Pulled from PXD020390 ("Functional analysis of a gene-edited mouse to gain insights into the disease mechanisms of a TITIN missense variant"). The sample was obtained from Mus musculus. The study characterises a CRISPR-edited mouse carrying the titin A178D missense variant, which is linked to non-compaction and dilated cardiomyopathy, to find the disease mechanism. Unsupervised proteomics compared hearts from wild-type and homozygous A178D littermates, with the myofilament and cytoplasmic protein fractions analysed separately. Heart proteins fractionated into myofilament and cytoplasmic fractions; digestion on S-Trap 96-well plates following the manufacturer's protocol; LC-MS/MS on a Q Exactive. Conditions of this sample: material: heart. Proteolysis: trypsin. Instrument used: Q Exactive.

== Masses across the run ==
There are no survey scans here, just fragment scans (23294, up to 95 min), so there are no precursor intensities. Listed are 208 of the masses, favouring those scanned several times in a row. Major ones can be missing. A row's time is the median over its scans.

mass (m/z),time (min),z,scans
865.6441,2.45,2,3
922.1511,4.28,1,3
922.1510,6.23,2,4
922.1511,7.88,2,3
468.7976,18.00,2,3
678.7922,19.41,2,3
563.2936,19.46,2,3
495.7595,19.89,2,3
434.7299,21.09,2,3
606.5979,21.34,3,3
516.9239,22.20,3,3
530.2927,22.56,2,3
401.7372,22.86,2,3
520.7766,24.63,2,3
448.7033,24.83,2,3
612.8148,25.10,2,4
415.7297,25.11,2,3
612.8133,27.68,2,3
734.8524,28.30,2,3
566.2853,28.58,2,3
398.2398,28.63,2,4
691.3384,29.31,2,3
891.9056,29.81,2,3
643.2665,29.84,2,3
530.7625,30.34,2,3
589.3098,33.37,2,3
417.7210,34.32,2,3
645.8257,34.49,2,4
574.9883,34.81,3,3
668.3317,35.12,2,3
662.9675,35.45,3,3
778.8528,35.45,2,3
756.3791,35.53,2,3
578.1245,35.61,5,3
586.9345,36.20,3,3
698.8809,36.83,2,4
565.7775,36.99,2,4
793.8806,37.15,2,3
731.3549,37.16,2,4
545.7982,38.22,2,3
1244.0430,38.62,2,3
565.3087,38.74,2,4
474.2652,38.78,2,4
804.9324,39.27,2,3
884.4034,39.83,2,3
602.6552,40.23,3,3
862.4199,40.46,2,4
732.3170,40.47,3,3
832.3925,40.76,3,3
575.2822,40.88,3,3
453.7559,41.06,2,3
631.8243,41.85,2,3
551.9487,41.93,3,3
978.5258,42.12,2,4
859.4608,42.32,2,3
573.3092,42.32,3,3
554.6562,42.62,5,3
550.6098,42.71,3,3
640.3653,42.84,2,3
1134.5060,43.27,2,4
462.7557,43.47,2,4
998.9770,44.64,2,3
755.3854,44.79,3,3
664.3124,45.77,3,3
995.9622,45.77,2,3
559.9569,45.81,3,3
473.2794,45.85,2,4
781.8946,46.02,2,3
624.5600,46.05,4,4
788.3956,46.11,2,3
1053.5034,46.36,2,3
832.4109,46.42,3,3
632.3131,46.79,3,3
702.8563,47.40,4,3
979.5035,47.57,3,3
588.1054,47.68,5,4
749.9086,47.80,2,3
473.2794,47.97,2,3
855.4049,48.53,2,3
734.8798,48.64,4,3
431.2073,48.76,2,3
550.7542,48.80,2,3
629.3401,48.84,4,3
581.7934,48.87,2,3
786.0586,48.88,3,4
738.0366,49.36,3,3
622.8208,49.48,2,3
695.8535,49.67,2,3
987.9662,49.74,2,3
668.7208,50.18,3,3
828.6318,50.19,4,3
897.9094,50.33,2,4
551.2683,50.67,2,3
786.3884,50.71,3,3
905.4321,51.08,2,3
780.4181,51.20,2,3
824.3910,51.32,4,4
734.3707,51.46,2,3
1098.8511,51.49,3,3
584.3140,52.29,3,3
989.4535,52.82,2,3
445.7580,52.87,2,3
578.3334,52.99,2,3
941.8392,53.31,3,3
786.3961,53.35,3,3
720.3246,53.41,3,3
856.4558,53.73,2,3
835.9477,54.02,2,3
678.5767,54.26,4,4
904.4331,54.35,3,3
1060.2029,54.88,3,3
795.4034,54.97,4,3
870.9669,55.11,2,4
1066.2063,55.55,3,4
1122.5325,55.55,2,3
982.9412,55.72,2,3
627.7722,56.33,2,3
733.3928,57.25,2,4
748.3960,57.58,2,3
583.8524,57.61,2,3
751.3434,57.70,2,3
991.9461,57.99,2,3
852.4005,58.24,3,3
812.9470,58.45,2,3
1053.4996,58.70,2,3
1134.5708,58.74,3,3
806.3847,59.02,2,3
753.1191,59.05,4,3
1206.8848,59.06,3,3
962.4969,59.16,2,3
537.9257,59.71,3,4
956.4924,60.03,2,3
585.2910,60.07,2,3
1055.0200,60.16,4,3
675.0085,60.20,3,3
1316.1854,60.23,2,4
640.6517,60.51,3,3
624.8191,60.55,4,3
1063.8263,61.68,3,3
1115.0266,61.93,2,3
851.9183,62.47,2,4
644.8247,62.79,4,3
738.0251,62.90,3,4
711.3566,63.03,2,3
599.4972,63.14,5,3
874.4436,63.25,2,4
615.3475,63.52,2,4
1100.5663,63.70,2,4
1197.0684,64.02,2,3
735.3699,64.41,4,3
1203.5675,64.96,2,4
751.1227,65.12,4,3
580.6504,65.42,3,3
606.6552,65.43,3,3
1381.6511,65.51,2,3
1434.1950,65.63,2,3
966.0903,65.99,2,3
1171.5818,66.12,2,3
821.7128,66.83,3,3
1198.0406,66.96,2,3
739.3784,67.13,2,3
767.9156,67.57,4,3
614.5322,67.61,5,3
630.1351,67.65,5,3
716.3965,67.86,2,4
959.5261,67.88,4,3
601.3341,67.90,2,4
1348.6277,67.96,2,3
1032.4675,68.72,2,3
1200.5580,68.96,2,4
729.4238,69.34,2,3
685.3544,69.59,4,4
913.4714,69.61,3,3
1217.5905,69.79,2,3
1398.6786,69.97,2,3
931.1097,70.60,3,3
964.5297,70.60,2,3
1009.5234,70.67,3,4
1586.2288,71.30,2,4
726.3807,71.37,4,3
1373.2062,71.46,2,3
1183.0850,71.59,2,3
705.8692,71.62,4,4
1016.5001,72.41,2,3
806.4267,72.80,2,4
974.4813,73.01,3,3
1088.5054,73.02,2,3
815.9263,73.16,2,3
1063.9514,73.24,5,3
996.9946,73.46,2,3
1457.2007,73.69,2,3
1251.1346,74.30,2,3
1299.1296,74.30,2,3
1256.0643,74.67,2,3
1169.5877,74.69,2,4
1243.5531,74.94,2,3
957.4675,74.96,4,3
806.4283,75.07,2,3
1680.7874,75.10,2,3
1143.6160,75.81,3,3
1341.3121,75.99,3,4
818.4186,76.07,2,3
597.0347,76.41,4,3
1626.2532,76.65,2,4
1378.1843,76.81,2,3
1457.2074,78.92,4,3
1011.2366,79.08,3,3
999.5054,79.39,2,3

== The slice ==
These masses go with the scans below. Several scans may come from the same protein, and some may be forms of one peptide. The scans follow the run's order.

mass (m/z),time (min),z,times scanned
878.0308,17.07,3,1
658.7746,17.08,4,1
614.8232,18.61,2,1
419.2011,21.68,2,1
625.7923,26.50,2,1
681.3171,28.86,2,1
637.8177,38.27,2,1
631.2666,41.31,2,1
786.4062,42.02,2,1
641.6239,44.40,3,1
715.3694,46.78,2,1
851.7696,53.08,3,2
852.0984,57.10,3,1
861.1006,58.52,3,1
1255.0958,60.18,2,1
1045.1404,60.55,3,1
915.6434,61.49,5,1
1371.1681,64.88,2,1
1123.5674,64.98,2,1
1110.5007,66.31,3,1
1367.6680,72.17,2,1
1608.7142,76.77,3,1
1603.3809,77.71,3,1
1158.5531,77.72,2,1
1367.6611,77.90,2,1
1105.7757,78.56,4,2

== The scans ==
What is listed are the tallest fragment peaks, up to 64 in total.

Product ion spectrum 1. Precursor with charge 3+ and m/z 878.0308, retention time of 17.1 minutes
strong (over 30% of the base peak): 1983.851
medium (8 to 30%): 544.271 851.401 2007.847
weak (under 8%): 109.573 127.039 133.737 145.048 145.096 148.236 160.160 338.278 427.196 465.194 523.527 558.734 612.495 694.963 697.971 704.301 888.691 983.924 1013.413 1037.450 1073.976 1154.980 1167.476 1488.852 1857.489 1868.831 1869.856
Likeliest peptide: unidentified

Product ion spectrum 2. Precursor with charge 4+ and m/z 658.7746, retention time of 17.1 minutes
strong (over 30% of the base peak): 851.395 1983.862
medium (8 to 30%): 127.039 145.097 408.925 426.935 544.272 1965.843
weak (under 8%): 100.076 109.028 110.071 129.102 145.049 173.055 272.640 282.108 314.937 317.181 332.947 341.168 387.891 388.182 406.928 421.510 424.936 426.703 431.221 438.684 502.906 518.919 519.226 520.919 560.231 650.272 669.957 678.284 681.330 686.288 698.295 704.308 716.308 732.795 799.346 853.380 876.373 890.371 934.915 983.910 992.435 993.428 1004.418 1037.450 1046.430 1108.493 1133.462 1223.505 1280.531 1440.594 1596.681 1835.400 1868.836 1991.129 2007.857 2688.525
Likeliest peptide: no peptide assigned

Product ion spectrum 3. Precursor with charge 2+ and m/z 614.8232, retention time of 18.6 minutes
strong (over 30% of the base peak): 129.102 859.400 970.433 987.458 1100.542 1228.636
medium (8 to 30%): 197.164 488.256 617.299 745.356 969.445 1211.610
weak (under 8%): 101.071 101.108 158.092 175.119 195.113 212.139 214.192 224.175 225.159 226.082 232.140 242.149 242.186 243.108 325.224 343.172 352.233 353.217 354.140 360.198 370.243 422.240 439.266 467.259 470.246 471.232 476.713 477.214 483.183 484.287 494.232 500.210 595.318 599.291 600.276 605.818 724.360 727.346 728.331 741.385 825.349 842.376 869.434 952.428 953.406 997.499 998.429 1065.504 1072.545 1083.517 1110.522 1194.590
Likeliest peptide: KIQNQEQQGR
Reliability: 99%
Other possibilities: -
Source protein: Titin (Ttn, A2ASS6)
Assigned peaks:
- immonium Q, 101.071
- a1, 101.108
- y1-NH3, 158.092
- y1, 175.119
- a2, 214.192
- b2-H2O, 224.175
- b2-NH3, 225.159
- y2, 232.140
- internal IQ, 242.149
- b2, 242.186
- internal QN, 243.108
- y3-NH3, 343.172
- b3-H2O, 352.233
- b3-NH3, 353.217
- y3, 360.198
- b3, 370.243
- b4-NH3, 467.259
- y4-H2O, 470.246
- y4-NH3, 471.232
- b4, 484.287
- y4, 488.256
- y8++, 494.232
- internal QNQE, 500.210
- b5-NH3, 595.318
- y5-H2O, 599.291
- y5-NH3, 600.276
- p-H2O++, 605.818
- y5, 617.299
- b6-NH3, 724.360
- y6-H2O, 727.346
- y6-NH3, 728.331
- b6, 741.385
- y6, 745.356
- y7-NH3, 842.376
- y7, 859.400
- y8-H2O, 969.445
- y8-NH3, 970.433
- y8, 987.458
- b8, 997.499
- y9-NH3, 1083.517
- y9, 1100.542
- p, 1228.636

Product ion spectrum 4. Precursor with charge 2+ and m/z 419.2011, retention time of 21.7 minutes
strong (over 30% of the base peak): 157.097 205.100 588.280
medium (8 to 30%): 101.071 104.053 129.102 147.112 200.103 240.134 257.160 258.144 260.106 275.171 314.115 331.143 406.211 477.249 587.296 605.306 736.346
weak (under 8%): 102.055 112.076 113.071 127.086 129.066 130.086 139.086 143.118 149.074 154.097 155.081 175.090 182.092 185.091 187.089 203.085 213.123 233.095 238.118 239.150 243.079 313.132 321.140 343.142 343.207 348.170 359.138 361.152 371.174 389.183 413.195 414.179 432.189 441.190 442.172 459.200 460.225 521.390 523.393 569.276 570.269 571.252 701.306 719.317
Likeliest peptide: TMQAMQK
Reliability: 99%
Other possibilities: -
Source protein: Alpha-actinin-2 (Actn2, Q9JI91)
Assigned peaks:
- immonium Q, 101.071
- immonium M, 104.053
- y1-H2O, 129.102
- y1-NH3, 130.086
- y1, 147.112
- internal AM-CO, 175.090
- internal QA, 200.103
- internal AM, 203.085
- a2, 205.100
- b2, 233.095
- y2-H2O, 257.160
- y2-NH3, 258.144
- internal MQ, 260.106
- y2, 275.171
- internal MQA, 331.143
- b3-H2O, 343.142
- b3, 361.152
- y3-NH3, 389.183
- y3, 406.211
- b4-H2O, 414.179
- b4, 432.189
- internal QAMQ, 459.200
- y4-NH3, 460.225
- y4, 477.249
- y5-NH3, 588.280
- y5, 605.306
- y6-NH3, 719.317
- y6, 736.346

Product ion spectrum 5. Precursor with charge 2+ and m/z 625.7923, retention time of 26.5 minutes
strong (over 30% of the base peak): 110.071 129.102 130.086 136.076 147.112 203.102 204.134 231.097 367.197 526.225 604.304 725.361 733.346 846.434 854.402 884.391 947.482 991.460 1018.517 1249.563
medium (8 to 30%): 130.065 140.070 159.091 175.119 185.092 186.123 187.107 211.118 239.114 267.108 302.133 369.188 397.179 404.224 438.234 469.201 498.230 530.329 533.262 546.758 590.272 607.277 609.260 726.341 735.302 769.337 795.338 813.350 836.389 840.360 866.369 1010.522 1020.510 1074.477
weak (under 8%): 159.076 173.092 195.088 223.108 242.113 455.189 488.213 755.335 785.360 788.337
Likeliest peptide: ASTHETWAYGK
Reliability: 99%
Other possibilities: -
Source protein: Alpha-actinin-2 (Actn2, Q9JI91)
Assigned peaks:
- immonium H, 110.071
- y1-H2O, 129.102
- y1-NH3, 130.086
- immonium Y, 136.076
- y1, 147.112
- b2, 159.076
- immonium W, 159.091
- y2-H2O, 186.123
- y2-NH3, 187.107
- internal ET-CO, 203.102
- y2, 204.134
- internal TH-CO, 211.118
- internal ET, 231.097
- internal TH, 239.114
- b3-H2O, 242.113
- internal HE, 267.108
- y3, 367.197
- a4, 369.188
- b4, 397.179
- y4, 438.234
- internal STHE, 455.189
- internal THET, 469.201
- internal ETWA, 488.213
- a5, 498.230
- b5, 526.225
- y9++, 546.758
- y10++, 590.272
- b6-H2O, 609.260
- y6, 725.361
- a7, 785.360
- b7-H2O, 795.338
- b7, 813.350
- y7-H2O, 836.389
- y7, 854.402
- b8, 884.391
- y8, 991.460

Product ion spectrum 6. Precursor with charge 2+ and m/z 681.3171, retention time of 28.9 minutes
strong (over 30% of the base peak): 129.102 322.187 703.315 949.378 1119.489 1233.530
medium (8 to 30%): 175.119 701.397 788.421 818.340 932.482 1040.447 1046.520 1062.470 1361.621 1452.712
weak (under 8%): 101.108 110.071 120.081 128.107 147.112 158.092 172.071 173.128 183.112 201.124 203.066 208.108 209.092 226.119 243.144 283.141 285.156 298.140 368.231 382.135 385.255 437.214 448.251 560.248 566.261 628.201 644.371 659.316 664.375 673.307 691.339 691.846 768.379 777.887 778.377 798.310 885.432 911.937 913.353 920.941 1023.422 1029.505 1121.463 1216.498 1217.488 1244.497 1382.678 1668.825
Likeliest peptide: KNGLMDHEDFR
Reliability: 99%
Other possibilities: -
Source protein: Alpha-actinin-2 (Actn2, Q9JI91)
Assigned peaks:
- a1, 101.108
- immonium H, 110.071
- immonium F, 120.081
- y1-NH3, 158.092
- internal NG, 172.071
- y1, 175.119
- b2-NH3, 226.119
- b2, 243.144
- b3-NH3, 283.141
- internal NGL, 285.156
- y2, 322.187
- internal DHE, 382.135
- y3, 437.214
- y9++, 560.248
- y4, 566.261
- b6, 659.316
- y5, 703.315
- y6, 818.340
- y7, 949.378
- b9-NH3, 1023.422
- b9, 1040.447
- y8, 1062.470
- y9, 1119.489
- y10-NH3, 1216.498
- y10, 1233.530
- p, 1361.621

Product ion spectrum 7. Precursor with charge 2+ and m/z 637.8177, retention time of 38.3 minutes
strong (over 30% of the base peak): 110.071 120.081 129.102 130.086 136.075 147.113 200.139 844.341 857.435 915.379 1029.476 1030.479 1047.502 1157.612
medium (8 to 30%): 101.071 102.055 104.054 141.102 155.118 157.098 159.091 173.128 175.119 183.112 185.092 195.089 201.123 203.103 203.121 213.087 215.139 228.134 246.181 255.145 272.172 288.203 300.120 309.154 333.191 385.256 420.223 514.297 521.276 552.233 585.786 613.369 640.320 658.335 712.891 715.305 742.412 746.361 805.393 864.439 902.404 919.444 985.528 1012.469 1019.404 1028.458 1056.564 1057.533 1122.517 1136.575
Likeliest peptide: NIQNFHTSWK
Reliability: 99%
Other possibilities: -
Source protein: Alpha-actinin-2 (Actn2, Q9JI91)
Assigned peaks:
- immonium Q, 101.071
- immonium H, 110.071
- immonium F, 120.081
- y1-H2O, 129.102
- y1-NH3, 130.086
- y1, 147.113
- immonium W, 159.091
- a2, 200.139
- b2, 228.134
- y2, 333.191
- y3, 420.223
- y4, 521.276
- y5-H2O, 640.320
- y5, 658.335
- y6, 805.393
- y7-NH3, 902.404
- y7, 919.444
- y8-H2O, 1029.476
- y8-NH3, 1030.479
- y8, 1047.502

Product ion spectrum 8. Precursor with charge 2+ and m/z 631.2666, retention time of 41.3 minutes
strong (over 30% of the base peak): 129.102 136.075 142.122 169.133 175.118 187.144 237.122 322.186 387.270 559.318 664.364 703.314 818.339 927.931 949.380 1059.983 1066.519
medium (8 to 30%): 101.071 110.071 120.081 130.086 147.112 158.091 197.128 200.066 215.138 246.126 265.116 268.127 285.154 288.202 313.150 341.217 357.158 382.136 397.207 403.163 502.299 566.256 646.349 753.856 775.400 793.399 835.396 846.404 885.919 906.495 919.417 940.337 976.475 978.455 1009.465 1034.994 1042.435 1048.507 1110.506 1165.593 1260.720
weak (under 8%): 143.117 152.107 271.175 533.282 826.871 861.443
Relative to scan 6, the neutral mass is about 100.10 Da lighter. Shared peaks include that scan's y1, y2, y4, y5, y6 and y7. Shifted by that mass: scan 6's b9 to 940.337 (b8 here).
Likeliest peptide: (+27.99)-NGLMDHEDFR
Reliability: 80%
Other possibilities: something unlisted - 20%
Source protein: Alpha-actinin-2 (Actn2, Q9JI91), if the peptide is right
Assigned peaks:
- immonium H, 110.071
- immonium F, 120.081
- y1-NH3, 158.091
- y1, 175.118
- b2, 200.066
- a3, 285.154
- b3, 313.150
- y2, 322.186
- internal DHE, 382.136
- y4, 566.256
- y5, 703.314
- y6, 818.339
- b8, 940.337
- y7, 949.380

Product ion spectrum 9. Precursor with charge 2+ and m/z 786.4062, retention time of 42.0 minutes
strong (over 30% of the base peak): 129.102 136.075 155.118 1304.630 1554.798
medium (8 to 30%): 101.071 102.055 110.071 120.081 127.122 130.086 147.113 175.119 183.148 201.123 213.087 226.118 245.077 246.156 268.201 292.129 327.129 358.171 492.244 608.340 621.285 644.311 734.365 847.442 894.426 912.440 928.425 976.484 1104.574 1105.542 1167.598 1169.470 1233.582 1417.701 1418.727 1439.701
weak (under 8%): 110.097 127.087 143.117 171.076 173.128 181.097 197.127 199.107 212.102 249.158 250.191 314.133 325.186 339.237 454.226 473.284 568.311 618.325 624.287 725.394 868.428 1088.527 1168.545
Likeliest peptide: unknown

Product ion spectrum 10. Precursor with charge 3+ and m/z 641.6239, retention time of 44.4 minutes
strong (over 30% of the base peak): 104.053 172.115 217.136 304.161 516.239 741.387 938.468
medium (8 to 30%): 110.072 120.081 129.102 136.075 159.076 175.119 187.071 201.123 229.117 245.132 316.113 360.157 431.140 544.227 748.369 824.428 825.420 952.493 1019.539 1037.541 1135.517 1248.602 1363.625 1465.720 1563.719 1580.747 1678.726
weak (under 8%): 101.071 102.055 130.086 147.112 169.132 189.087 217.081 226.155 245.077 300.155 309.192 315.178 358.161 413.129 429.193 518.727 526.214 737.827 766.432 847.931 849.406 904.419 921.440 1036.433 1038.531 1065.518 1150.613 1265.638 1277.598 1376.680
Likeliest peptide: MLDAEDIVNT(+79.97)PKPDER
Reliability: 99%
Other possibilities: -
Source protein: Alpha-actinin-2 (Actn2, Q9JI91)
Assigned peaks:
- immonium E, 102.055
- immonium M, 104.053
- internal DA-CO, 159.076
- y1, 175.119
- internal DA, 187.071
- internal LD-CO, 201.123
- internal ED-CO, 217.081
- a2, 217.136
- internal PK, 226.155
- internal LD, 229.117
- internal ED, 245.077
- b2, 245.132
- internal LDA, 300.155
- y2, 304.161
- internal DAE, 316.113
- internal EDI, 358.161
- b3, 360.157
- internal DAED, 431.140
- y4, 516.239
- y8++, 518.727
- y12-H2O++, 737.827
- y6, 741.387
- y7-H3PO4, 824.428
- y8-H3PO4, 938.468
- y8, 1036.433
- y9-H3PO4, 1037.541
- y9, 1135.517
- y10-H3PO4, 1150.613
- y10, 1248.602
- y11-H3PO4, 1265.638
- y11, 1363.625
- y13-H3PO4, 1465.720
- y13, 1563.719
- y14-H3PO4, 1580.747
- y14, 1678.726

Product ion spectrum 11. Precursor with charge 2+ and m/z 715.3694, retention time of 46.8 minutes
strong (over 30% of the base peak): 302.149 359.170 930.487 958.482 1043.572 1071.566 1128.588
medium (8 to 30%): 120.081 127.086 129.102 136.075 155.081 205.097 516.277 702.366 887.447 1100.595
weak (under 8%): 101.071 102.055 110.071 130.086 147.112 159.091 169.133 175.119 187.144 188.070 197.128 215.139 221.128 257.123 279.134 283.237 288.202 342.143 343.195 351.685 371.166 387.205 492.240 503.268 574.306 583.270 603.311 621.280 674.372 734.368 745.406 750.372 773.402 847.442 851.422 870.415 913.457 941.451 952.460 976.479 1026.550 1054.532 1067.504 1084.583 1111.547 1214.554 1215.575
Likeliest peptide: RQFAAQANAIGPW
Reliability: 99%
Other possibilities: -
Source protein: Alpha-actinin-2 (Actn2, Q9JI91) (or a close relative)
Assigned peaks:
- immonium Q, 101.071
- immonium F, 120.081
- internal GP-CO, 127.086
- internal GP, 155.081
- immonium W, 159.091
- y1, 205.097
- internal ANA, 257.123
- y2, 302.149
- b6++, 351.685
- y3, 359.170
- b7++, 387.205
- b4, 503.268
- b5, 574.306
- a6, 674.372
- b6, 702.366
- a7, 745.406
- b7, 773.402
- b8-NH3, 870.415
- b8, 887.447
- a9, 930.487
- b9-NH3, 941.451
- b9, 958.482
- a10, 1043.572
- b10-NH3, 1054.532
- b10, 1071.566
- a11, 1100.595
- b11, 1128.588

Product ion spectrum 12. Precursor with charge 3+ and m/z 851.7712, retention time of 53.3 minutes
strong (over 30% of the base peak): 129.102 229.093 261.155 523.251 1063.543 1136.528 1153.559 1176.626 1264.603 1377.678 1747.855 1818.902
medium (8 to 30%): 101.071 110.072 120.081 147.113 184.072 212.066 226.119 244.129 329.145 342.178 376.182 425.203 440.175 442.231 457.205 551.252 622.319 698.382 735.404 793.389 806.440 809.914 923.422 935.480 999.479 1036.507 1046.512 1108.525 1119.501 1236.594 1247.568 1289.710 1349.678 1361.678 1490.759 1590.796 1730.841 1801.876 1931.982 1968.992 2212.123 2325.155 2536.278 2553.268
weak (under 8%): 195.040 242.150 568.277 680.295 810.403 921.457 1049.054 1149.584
Likeliest peptide: NNIDKLEGDHQLIQEALVFDNK
Reliability: 99%
Other possibilities: -
Source protein: Alpha-actinin-2 (Actn2, Q9JI91)
Assigned peaks:
- immonium Q, 101.071
- immonium H, 110.072
- immonium F, 120.081
- y1-H2O, 129.102
- y1, 147.113
- b2-NH3, 212.066
- b2, 229.093
- internal QL, 242.150
- y2-NH3, 244.129
- y2, 261.155
- internal QEA, 329.145
- b3, 342.178
- y3, 376.182
- b4-NH3, 440.175
- internal IQEA, 442.231
- b4, 457.205
- y4, 523.251
- b5-NH3, 568.277
- y5, 622.319
- b6, 698.382
- y6, 735.404
- y7, 806.440
- b14++, 809.914
- b7-NH3, 810.403
- y8, 935.480
- b9, 999.479
- y9-NH3, 1046.512
- y18++, 1049.054
- y9, 1063.543
- b10-NH3, 1119.501
- b10, 1136.528
- y10, 1176.626
- a11, 1236.594
- b11-NH3, 1247.568
- b11, 1264.603
- y11, 1289.710
- a12, 1349.678
- b12, 1377.678
- b13, 1490.759
- b15-NH3, 1730.841
- b15, 1747.855
- b16-NH3, 1801.876
- b16, 1818.902
- b17, 1931.982
- y17, 1968.992
- y19, 2212.123

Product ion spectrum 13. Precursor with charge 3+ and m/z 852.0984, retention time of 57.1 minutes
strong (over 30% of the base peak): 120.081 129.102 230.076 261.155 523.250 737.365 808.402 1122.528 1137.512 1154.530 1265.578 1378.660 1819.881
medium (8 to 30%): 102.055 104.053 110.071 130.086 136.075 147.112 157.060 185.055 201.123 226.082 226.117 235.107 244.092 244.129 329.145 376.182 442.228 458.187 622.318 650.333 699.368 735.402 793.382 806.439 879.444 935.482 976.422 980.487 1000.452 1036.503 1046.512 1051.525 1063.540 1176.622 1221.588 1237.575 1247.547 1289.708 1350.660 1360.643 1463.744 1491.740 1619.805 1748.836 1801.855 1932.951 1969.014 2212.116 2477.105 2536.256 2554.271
Relative to scan 12, this peptide measures about 0.98 Da heavier. Recurring here: that scan's y6, y7, y8, y9, y10, y11, y17 and y19. Moved by the same mass: scan 12's b2 to 230.076, b4 to 458.187, b6 to 699.368, b9 to 1000.452, b10 to 1137.512.
Likeliest peptide: N(+0.98)NIDKLEGDHQLIQEALVFDNK
Reliability: 60%
Other possibilities: NN(+0.98)IDKLEGDHQLIQEALVFDNK - 35%
Source protein: Alpha-actinin-2 (Actn2, Q9JI91)
Assigned peaks (first sequence):
- immonium E, 102.055
- immonium H, 110.071
- immonium F, 120.081
- y1-H2O, 129.102
- y1-NH3, 130.086
- y1, 147.112
- b2, 230.076
- y2-NH3, 244.129
- y2, 261.155
- internal QEA, 329.145
- y3, 376.182
- internal IQEA, 442.228
- b4, 458.187
- y4, 523.250
- y5, 622.318
- b6, 699.368
- y6, 735.402
- b13-H2O++, 737.365
- y7, 806.439
- y8, 935.482
- b9, 1000.452
- y9-NH3, 1046.512
- y9, 1063.540
- b10, 1137.512
- y10, 1176.622
- a11, 1237.575
- b11, 1265.578
- y11, 1289.708
- a12, 1350.660
- b12-H2O, 1360.643
- b12, 1378.660
- a13, 1463.744
- b13, 1491.740
- b14, 1619.805
- b15, 1748.836
- b16-H2O, 1801.855
- b16, 1819.881
- b17, 1932.951
- y17, 1969.014
- y19, 2212.116
- p, 2554.271

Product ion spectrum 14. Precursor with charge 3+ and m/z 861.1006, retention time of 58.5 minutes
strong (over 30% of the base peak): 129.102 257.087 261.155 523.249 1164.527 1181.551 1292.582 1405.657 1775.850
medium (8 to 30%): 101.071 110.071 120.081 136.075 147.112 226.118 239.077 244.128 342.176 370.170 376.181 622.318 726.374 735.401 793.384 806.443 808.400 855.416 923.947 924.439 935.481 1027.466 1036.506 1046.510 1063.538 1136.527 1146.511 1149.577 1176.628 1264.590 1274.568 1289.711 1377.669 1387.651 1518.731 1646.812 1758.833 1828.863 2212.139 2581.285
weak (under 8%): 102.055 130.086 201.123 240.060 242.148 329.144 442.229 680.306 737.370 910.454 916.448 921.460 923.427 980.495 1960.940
Compared with scan 12, the neutral mass is about 27.99 Da heavier. The peaks in common include scan 12's y4, y5, y6, y7, y8, y9, y10 and y11. Shifted by that mass: scan 12's b2 to 257.087, b3 to 370.170, b6 to 726.374, b9 to 1027.466, b10 to 1164.527.
Likeliest peptide: (+27.99)-NNIDKLEGDHQLIQEALVFDNK
Reliability: 90%
Other possibilities: -
Source protein: Alpha-actinin-2 (Actn2, Q9JI91)
Assigned peaks:
- immonium Q, 101.071
- immonium E, 102.055
- immonium H, 110.071
- immonium F, 120.081
- y1-H2O, 129.102
- y1-NH3, 130.086
- y1, 147.112
- b2-H2O, 239.077
- b2-NH3, 240.060
- internal QL, 242.148
- y2-NH3, 244.128
- b2, 257.087
- y2, 261.155
- internal QEA, 329.144
- a3, 342.176
- b3, 370.170
- y3, 376.181
- internal IQEA, 442.229
- y4, 523.249
- y5, 622.318
- b6, 726.374
- y6, 735.401
- y7, 806.443
- b7, 855.416
- b16++, 923.947
- y8, 935.481
- b17++, 980.495
- b9, 1027.466
- y9-NH3, 1046.510
- y9, 1063.538
- a10, 1136.527
- b10-H2O, 1146.511
- b10, 1164.527
- y10, 1176.628
- a11, 1264.590
- b11-H2O, 1274.568
- y11, 1289.711
- b11, 1292.582
- a12, 1377.669
- b12-H2O, 1387.651
- b12, 1405.657
- b14, 1646.812
- b15-NH3, 1758.833
- b15, 1775.850
- b16-H2O, 1828.863
- p, 2581.285

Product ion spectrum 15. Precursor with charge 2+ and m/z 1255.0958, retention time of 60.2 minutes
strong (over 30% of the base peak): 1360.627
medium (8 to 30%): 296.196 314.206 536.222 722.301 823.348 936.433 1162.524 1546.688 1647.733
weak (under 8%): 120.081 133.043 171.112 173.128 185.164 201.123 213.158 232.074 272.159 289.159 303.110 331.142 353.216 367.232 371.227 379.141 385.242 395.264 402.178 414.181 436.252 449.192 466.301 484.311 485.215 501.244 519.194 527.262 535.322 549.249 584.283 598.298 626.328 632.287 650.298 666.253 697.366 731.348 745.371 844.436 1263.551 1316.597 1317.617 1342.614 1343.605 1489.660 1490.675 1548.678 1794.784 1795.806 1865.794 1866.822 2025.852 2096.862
Likeliest peptide: VLTVAC(+57.02)AFTGEPTPEITWSC(+57.02)GGR
Reliability: 98%
Other possibilities: -
Source protein: Titin (Ttn, A2ASS6)
Assigned peaks:
- immonium F, 120.081
- immonium C(cam), 133.043
- internal VA, 171.112
- internal TV-CO, 173.128
- a2, 185.164
- internal TV, 201.123
- b2, 213.158
- internal AC(+57.02), 232.074
- internal TVA, 272.159
- y3, 289.159
- b3-H2O, 296.196
- internal AC(+57.02)A, 303.110
- b3, 314.206
- internal VAC(+57.02), 331.142
- internal C(+57.02)AF, 379.141
- internal LTVA, 385.242
- b4-H2O, 395.264
- internal VAC(+57.02)A, 402.178
- y4, 449.192
- b5-H2O, 466.301
- b5, 484.311
- y5-NH3, 519.194
- y5, 536.222
- b6-H2O, 626.328
- y11++, 632.287
- b7-H2O, 697.366
- y6, 722.301
- y7, 823.348
- b8-H2O, 844.436
- y8, 936.433
- y10, 1162.524
- y12-H2O, 1342.614
- y12-NH3, 1343.605
- y12, 1360.627
- y13, 1489.660
- y13 M+1, 1490.675
- y14, 1546.688
- y15, 1647.733
- y16, 1794.784
- y18, 2025.852

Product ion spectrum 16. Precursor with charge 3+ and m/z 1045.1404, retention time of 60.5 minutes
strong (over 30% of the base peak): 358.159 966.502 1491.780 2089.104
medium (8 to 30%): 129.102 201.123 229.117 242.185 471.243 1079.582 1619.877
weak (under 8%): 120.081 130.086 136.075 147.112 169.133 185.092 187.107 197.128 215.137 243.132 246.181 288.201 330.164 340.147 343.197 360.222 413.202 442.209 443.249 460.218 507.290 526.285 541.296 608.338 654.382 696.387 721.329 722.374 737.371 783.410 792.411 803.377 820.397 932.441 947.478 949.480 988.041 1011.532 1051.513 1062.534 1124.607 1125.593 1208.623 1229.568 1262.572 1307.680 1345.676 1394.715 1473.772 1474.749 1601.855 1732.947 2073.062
Likeliest peptide: no confident match
Part of the spectrum fits: DIEIKPSVELPFNTFNVK, charge 2, m/z 1045.56; its peaks: y1 147.112, b2 229.117, y2 246.181, b3 358.159, y3 360.222, b4 471.243, y4 507.290, y5 608.338, y8 966.502, b9 1011.532, y9 1079.582, y10 1208.623, y13 1491.780, y14 1619.877

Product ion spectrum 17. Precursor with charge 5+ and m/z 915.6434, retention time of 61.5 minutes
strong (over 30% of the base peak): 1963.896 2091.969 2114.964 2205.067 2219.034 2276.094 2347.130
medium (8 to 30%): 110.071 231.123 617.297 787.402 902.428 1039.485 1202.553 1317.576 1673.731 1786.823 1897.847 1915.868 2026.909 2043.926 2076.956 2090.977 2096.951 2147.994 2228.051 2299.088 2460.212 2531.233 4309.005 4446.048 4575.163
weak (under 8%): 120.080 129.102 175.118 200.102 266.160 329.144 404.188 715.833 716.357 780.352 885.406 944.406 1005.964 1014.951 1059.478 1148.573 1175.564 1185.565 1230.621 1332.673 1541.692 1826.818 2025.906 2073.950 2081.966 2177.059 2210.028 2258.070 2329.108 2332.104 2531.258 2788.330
Likeliest peptide: KHEAFESDLAAHQDRVEQIAAIAQELNELDYHDAVNVNDR
Reliability: 99%
Other possibilities: -
Source protein: Alpha-actinin-2 (Actn2, Q9JI91)
Assigned peaks:
- immonium H, 110.071
- immonium F, 120.080
- y1, 175.118
- internal AQ, 200.102
- b2, 266.160
- internal AQE, 329.144
- y3, 404.188
- y5, 617.297
- y12++, 715.833
- y13++, 780.352
- y7, 787.402
- y8-NH3, 885.406
- y8, 902.428
- b8, 944.406
- y9, 1039.485
- y21++, 1185.565
- y10, 1202.553
- b22++, 1230.621
- y11, 1317.576
- y13-H2O, 1541.692
- y14, 1673.731
- y15, 1786.823
- y16-H2O, 1897.847
- y16, 1915.868
- y17-H2O, 2025.906
- y17-NH3, 2026.909
- y17, 2043.926
- b18-H2O, 2073.950
- y37-NH3++, 2081.966
- b18, 2091.969
- y18-H2O, 2096.951
- y18, 2114.964
- a19, 2177.059
- b19, 2205.067
- y19-H2O, 2210.028
- y19, 2228.051
- b20-H2O, 2258.070
- b20, 2276.094
- y20, 2299.088
- b21-H2O, 2329.108
- b21, 2347.130
- b22, 2460.212
- b23, 2531.258
- b25, 2788.330
- y38, 4309.005
- y39, 4446.048

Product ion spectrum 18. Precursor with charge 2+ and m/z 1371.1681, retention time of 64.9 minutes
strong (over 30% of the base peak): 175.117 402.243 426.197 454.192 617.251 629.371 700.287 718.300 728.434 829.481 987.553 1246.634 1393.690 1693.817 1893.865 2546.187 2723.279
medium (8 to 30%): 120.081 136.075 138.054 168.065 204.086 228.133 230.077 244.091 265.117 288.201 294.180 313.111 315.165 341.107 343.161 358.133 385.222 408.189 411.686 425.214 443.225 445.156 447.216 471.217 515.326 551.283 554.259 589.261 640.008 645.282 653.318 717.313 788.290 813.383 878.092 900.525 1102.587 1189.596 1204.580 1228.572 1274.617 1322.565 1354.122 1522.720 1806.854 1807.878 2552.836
Likeliest peptide: QDGGLYTLSLGNEFGSDSATVNINIR
Reliability: 99%
Other possibilities: -
Source protein: Titin (Ttn, A2ASS6)
Assigned peaks:
- immonium F, 120.081
- immonium Y, 136.075
- y1, 175.117
- internal NI, 228.133
- internal DGG, 230.077
- b2, 244.091
- internal YT, 265.117
- y2, 288.201
- internal TVN, 315.165
- b4-NH3, 341.107
- internal DGGL, 343.161
- b4, 358.133
- y3-NH3, 385.222
- y3, 402.243
- a5, 443.225
- b5-NH3, 454.192
- b5, 471.217
- y4, 515.326
- b6-NH3, 617.251
- y5, 629.371
- b7-H2O, 717.313
- b7-NH3, 718.300
- y6, 728.434
- y7, 829.481
- y8, 900.525
- y9, 987.553
- y10, 1102.587
- y11, 1189.596
- y12, 1246.634
- y13, 1393.690
- y14, 1522.720
- y16, 1693.817

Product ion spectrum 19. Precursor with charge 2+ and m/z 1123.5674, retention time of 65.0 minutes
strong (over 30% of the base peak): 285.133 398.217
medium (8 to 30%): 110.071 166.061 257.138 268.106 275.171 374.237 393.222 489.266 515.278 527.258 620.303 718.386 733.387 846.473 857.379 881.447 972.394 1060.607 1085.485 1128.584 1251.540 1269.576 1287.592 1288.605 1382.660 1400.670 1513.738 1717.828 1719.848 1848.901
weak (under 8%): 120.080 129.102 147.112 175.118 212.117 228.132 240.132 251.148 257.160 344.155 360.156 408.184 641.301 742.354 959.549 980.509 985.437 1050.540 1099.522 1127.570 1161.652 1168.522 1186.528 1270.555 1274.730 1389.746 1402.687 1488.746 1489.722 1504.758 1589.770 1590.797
Likeliest peptide: FHIENTDDLTTLIIMDVQK
Reliability: 99%
Other possibilities: -
Source protein: Titin (Ttn, A2ASS6)
Assigned peaks:
- immonium H, 110.071
- immonium F, 120.080
- y1-H2O, 129.102
- y1, 147.112
- internal VQ, 228.132
- internal HI, 251.148
- a2, 257.138
- y2-H2O, 257.160
- y2, 275.171
- b2, 285.133
- internal IMD, 360.156
- y3, 374.237
- b3, 398.217
- y4, 489.266
- b4, 527.258
- y5, 620.303
- b5, 641.301
- y6, 733.387
- b6, 742.354
- y7, 846.473
- b7, 857.379
- y8, 959.549
- b8, 972.394
- y9, 1060.607
- b9, 1085.485
- y10, 1161.652
- b10-H2O, 1168.522
- b10, 1186.528
- b11-H2O, 1269.576
- b11-NH3, 1270.555
- y11, 1274.730
- b11, 1287.592
- b11 M+1, 1288.605
- b12-H2O, 1382.660
- y12, 1389.746
- b12, 1400.670
- y13, 1504.758
- b13, 1513.738
- y15, 1719.848
- y16, 1848.901

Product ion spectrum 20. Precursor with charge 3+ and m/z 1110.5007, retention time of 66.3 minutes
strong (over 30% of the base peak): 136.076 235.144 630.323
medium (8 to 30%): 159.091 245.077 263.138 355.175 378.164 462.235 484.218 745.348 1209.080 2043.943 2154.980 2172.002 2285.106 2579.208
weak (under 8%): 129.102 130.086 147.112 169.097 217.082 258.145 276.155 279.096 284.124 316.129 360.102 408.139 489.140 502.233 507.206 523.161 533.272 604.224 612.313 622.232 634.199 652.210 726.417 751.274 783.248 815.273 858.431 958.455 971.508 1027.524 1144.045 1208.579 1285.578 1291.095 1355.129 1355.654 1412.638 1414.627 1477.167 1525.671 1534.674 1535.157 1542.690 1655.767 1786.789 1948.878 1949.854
Likeliest peptide: VYDEDEYMIQEEEWDRDLLLDPAWEK
Reliability: 99%
Other possibilities: -
Source protein: Alpha-actinin-2 (Actn2, Q9JI91)
Assigned peaks:
- y1-H2O, 129.102
- y1-NH3, 130.086
- immonium Y, 136.076
- y1, 147.112
- immonium W, 159.091
- internal PA, 169.097
- internal DE-CO, 217.082
- a2, 235.144
- internal DE, 245.077
- y2-H2O, 258.145
- b2, 263.138
- y2, 276.155
- internal YD, 279.096
- internal DPA, 284.124
- internal EW, 316.129
- internal PAW, 355.175
- internal DED, 360.102
- b3, 378.164
- internal YDE, 408.139
- y3, 462.235
- internal PAWE, 484.218
- internal MIQE, 502.233
- b4, 507.206
- internal YDED, 523.161
- y4, 533.272
- b5-H2O, 604.224
- y5-H2O, 612.313
- b5, 622.232
- y5, 630.323
- y6, 745.348
- b6, 751.274
- y7, 858.431
- y8, 971.508
- y19++, 1208.579
- y19++ M+1, 1209.080
- y24-NH3++, 1525.671
- y16, 2043.943
- y17-NH3, 2154.980
- y17, 2172.002
- y18, 2285.106
- y20, 2579.208

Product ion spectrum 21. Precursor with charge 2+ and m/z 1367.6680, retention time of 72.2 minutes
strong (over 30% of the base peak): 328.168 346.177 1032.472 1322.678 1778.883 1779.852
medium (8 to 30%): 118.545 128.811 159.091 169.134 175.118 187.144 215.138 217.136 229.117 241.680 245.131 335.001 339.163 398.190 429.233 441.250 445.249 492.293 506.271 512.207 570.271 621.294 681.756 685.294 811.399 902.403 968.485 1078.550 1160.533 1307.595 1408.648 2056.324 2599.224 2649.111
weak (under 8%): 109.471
Likeliest peptide: IMTLVDPNGQGTVTFQSFIDFM(+15.99)TR
Reliability: 90%
Other possibilities: -
Source protein: Alpha-actinin-2 (Actn2, Q9JI91)
Assigned peaks:
- y1, 175.118
- a2, 217.136
- b2, 245.131
- b3-H2O, 328.168
- b3, 346.177
- internal TLVD, 429.233
- b4-H2O, 441.250
- internal MTLV, 445.249
- y4-CH4SO, 506.271
- y4, 570.271
- y5-CH4SO, 621.294
- y5, 685.294
- y8, 1032.472
- y9, 1160.533
- y10, 1307.595
- y11, 1408.648

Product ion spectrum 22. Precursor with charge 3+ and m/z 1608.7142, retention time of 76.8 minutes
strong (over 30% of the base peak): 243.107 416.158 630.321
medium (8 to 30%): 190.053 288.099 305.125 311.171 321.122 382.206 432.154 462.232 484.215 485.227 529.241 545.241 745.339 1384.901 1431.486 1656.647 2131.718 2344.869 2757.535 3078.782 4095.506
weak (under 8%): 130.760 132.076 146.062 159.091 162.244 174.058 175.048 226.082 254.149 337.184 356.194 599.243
Likeliest peptide: (+42.01)-MNQIEPGVQYNYVYDEDEYM(+15.99)IQEEEWDRDLLLDPAWEK
Reliability: 55%
Other possibilities: something unlisted - 45%
Source protein: Alpha-actinin-2 (Actn2, Q9JI91), if the peptide is right
Assigned peaks:
- a1, 146.062
- immonium W, 159.091
- b1, 174.058
- internal NQ, 243.107
- internal PGV, 254.149
- b2, 288.099
- internal NQI, 356.194
- internal PGVQ, 382.206
- b3, 416.158
- y3, 462.232
- internal PAWE, 484.215
- b4, 529.241
- y5, 630.321

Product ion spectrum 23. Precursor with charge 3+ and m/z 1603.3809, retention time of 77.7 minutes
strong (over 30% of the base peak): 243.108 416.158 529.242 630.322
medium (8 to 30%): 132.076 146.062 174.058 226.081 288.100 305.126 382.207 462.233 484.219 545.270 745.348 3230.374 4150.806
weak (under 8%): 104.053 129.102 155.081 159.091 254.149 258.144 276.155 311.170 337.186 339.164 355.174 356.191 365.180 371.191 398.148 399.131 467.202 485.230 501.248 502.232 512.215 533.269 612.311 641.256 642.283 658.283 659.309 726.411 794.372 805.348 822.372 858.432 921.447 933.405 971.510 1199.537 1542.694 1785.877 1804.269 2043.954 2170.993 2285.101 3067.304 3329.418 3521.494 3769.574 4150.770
Compared with scan 20, the neutral mass is about 1478.64 Da heavier. Shared peaks include scan 20's y3, y4, y5, y6, y7, y8, y16 and y18.
Likeliest peptide: (+42.01)-MNQIEPGVQYNYVYDEDEYMIQEEEWDRDLLLDPAWEK
Reliability: 90%
Other possibilities: -
Source protein: Alpha-actinin-2 (Actn2, Q9JI91)
Assigned peaks:
- immonium M, 104.053
- y1-H2O, 129.102
- a1, 146.062
- internal PG, 155.081
- immonium W, 159.091
- b1, 174.058
- internal NQ, 243.108
- internal PGV, 254.149
- y2-H2O, 258.144
- y2, 276.155
- b2, 288.100
- internal PAW, 355.174
- internal NQI, 356.191
- internal QIE, 371.191
- internal PGVQ, 382.207
- b3-H2O, 398.148
- b3-NH3, 399.131
- b3, 416.158
- y3, 462.233
- internal PAWE, 484.219
- internal NQIE, 485.230
- a4, 501.248
- internal MIQE, 502.232
- b4-NH3, 512.215
- b4, 529.242
- y4, 533.269
- internal PGVQY, 545.270
- y5-H2O, 612.311
- y5, 630.322
- b5-NH3, 641.256
- b5, 658.283
- internal PGVQYN, 659.309
- y6, 745.348
- y7, 858.432
- y8, 971.510
- y14, 1785.877
- y16, 2043.954
- y18, 2285.101
- y25, 3230.374
- y33, 4150.806

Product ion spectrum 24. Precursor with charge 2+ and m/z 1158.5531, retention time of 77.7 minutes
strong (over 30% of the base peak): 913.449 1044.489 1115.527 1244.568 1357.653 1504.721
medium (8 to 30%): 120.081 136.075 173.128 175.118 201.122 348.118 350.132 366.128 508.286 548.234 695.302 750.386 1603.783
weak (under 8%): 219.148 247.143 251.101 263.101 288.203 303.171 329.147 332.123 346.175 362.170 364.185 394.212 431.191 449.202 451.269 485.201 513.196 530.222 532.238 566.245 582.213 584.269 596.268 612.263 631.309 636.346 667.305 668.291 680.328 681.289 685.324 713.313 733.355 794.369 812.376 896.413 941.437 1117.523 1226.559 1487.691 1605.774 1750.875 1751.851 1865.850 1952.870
Likeliest peptide: SIYSDFVFLEAMYNQGYIR
Reliability: 99%
Other possibilities: -
Source protein: NADH dehydrogenase [ubiquinone] 1 alpha subcomplex subunit 10, mitochondrial (Ndufa10, Q99LC3)
Assigned peaks:
- immonium F, 120.081
- immonium Y, 136.075
- a2, 173.128
- y1, 175.118
- b2, 201.122
- internal FV-CO, 219.148
- internal FV, 247.143
- internal YS, 251.101
- internal DF, 263.101
- y2, 288.203
- internal SDF-H2O, 332.123
- b3-H2O, 346.175
- internal YSD-H2O, 348.118
- internal SDF, 350.132
- internal DFV, 362.170
- b3, 364.185
- internal YSD, 366.128
- internal FVF, 394.212
- internal SDFV, 449.202
- y3, 451.269
- y4, 508.286
- internal YSDF, 513.196
- b5-H2O, 548.234
- b5, 566.245
- y5, 636.346
- b6-H2O, 695.302
- b6, 713.313
- y6-NH3, 733.355
- y6, 750.386
- b7-H2O, 794.369
- b7, 812.376
- y7-NH3, 896.413
- y7, 913.449
- b8-H2O, 941.437
- y8, 1044.489
- y9, 1115.527
- y10-H2O, 1226.559
- y10, 1244.568
- y11, 1357.653
- y12-NH3, 1487.691
- y12, 1504.721
- y13, 1603.783
- b16, 1865.850

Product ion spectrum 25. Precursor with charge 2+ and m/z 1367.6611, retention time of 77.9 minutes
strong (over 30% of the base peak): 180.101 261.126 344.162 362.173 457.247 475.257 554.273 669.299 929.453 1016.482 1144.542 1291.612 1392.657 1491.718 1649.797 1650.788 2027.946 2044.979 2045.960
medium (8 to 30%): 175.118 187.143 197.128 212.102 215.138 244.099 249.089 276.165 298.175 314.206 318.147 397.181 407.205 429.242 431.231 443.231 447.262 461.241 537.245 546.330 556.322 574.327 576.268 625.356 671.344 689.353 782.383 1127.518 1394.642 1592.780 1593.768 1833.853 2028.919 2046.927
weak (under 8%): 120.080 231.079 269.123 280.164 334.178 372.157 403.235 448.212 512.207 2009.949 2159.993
Likeliest peptide: IM(+15.99)TLVDPNGQGTVTFQSFIDFMTR
Reliability: 99%
Other possibilities: -
Source protein: Alpha-actinin-2 (Actn2, Q9JI91)
Assigned peaks:
- immonium F, 120.080
- y1, 175.118
- internal TL-CO, 187.143
- b2-CH4SO, 197.128
- internal PN, 212.102
- internal TL, 215.138
- internal M(+15.99)T-H2O, 231.079
- internal M(+15.99)T, 249.089
- b2, 261.126
- internal PNG, 269.123
- y2, 276.165
- b3-CH4SO, 298.175
- internal TLV, 314.206
- a3, 334.178
- b3-H2O, 344.162
- b3, 362.173
- internal PNGQ, 397.181
- y3, 407.205
- a4, 447.262
- b4-H2O, 457.247
- internal M(+15.99)TLV, 461.241
- b4, 475.257
- y4-NH3, 537.245
- a5, 546.330
- y4, 554.273
- b5, 574.327
- b6-CH4SO, 625.356
- y5, 669.299
- b6-H2O, 671.344
- b6, 689.353
- y6, 782.383
- y7, 929.453
- y8, 1016.482
- y9-NH3, 1127.518
- y9, 1144.542
- y10, 1291.612
- y11, 1392.657
- y12, 1491.718
- y13, 1592.780
- y14, 1649.797
- y14 M+1, 1650.788
- y18-H2O, 2027.946
- y18, 2045.960

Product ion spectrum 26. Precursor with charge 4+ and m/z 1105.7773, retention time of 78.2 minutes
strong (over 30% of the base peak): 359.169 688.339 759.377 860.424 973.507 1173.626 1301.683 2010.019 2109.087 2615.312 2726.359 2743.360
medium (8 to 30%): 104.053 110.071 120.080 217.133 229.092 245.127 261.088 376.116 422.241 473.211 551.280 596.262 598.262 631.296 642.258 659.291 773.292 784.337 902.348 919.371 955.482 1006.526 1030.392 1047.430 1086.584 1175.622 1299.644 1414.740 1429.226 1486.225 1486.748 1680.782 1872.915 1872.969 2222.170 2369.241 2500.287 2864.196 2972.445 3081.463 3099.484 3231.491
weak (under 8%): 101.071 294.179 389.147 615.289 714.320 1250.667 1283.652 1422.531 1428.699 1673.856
Likeliest peptide: AAPFNNWMEGAMEDLQDMFIVHSIEEIQSLITAHEQFK
Reliability: 90%
Other possibilities: AAPFNNWMEGAMEDLQNMFIVHSIEEIQSLITAHEQFK at M+1 - 5%
Source protein: Alpha-actinin-2 (Actn2, Q9JI91)
Assigned peaks (first sequence):
- immonium Q, 101.071
- immonium M, 104.053
- immonium H, 110.071
- immonium F, 120.080
- internal PF-CO, 217.133
- internal NN, 229.092
- internal PF, 245.127
- internal ME, 261.088
- y2, 294.179
- internal PFN, 359.169
- internal MED, 376.116
- internal MEGA, 389.147
- y3, 422.241
- internal PFNN, 473.211
- y4, 551.280
- b6-NH3, 598.262
- b6, 615.289
- internal PFNNW, 659.291
- y5, 688.339
- y6, 759.377
- b7-NH3, 784.337
- y7, 860.424
- y8, 973.507
- y9, 1086.584
- y10, 1173.626
- y22-NH3++, 1299.644
- y11, 1301.683
- y25++, 1486.225
- y16, 1872.969
- y17, 2010.019
- y18, 2109.087
- y19, 2222.170
- y20, 2369.241
- y21, 2500.287
- y22, 2615.312
- y23-NH3, 2726.359
- y23, 2743.360

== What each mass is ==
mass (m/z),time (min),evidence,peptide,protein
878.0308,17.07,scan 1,unlabelled,-
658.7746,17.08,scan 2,unlabelled,-
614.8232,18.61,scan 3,KIQNQEQQGR,Ttn
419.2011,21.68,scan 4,TMQAMQK,Actn2
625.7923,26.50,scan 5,ASTHETWAYGK,Actn2
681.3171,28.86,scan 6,KNGLMDHEDFR,Actn2
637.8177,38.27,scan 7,NIQNFHTSWK,Actn2
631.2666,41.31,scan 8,(+27.99)-NGLMDHEDFR (uncertain),"Actn2, if the peptide is right"
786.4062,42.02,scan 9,unlabelled,-
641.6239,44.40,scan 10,MLDAEDIVNT(+79.97)PKPDER,Actn2
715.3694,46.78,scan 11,RQFAAQANAIGPW,Actn2 (or a close relative)
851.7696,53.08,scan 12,NNIDKLEGDHQLIQEALVFDNK,Actn2
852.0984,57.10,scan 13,N(+0.98)NIDKLEGDHQLIQEALVFDNK (site uncertain),Actn2
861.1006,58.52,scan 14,(+27.99)-NNIDKLEGDHQLIQEALVFDNK,Actn2
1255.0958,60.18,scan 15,VLTVAC(+57.02)AFTGEPTPEITWSC(+57.02)GGR,Ttn
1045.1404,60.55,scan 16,unlabelled,-
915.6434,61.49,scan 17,KHEAFESDLAAHQDRVEQIAAIAQELNELDYHDAVNVNDR,Actn2
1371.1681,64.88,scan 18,QDGGLYTLSLGNEFGSDSATVNINIR,Ttn
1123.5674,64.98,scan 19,FHIENTDDLTTLIIMDVQK,Ttn
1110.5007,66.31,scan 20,VYDEDEYMIQEEEWDRDLLLDPAWEK,Actn2
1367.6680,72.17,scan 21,IMTLVDPNGQGTVTFQSFIDFM(+15.99)TR,Actn2
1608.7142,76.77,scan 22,(+42.01)-MNQIEPGVQYNYVYDEDEYM(+15.99)IQEEEWDRDLLLDPAWEK (uncertain),"Actn2, if the peptide is right"
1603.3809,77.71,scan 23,(+42.01)-MNQIEPGVQYNYVYDEDEYMIQEEEWDRDLLLDPAWEK,Actn2
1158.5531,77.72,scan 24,SIYSDFVFLEAMYNQGYIR,Ndufa10
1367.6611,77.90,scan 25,IM(+15.99)TLVDPNGQGTVTFQSFIDFMTR,Actn2
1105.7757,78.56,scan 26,AAPFNNWMEGAMEDLQDMFIVHSIEEIQSLITAHEQFK,Actn2

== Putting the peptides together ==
- Scans 3, 15, 18 and 19: 4 peptides of Titin (Ttn, A2ASS6). These scans cover residues 35134-35211 of its 35213 residues.
- Scans 4, 5, 6, 7, 10, 11, 12, 13, 14, 17, 20, 21, 23, 25 and 26: 12 peptides of Alpha-actinin-2 (Actn2, Q9JI91). These scans cover residues 1-38, 172-181, 228-243, 312-318, 410-420, 443-482, 525-562, 640-652, 690-711, 769-779 and 797-820 of its 894 residues. 1 of the peptides could also come from a close relative. Scans 8 and 22 may belong here too.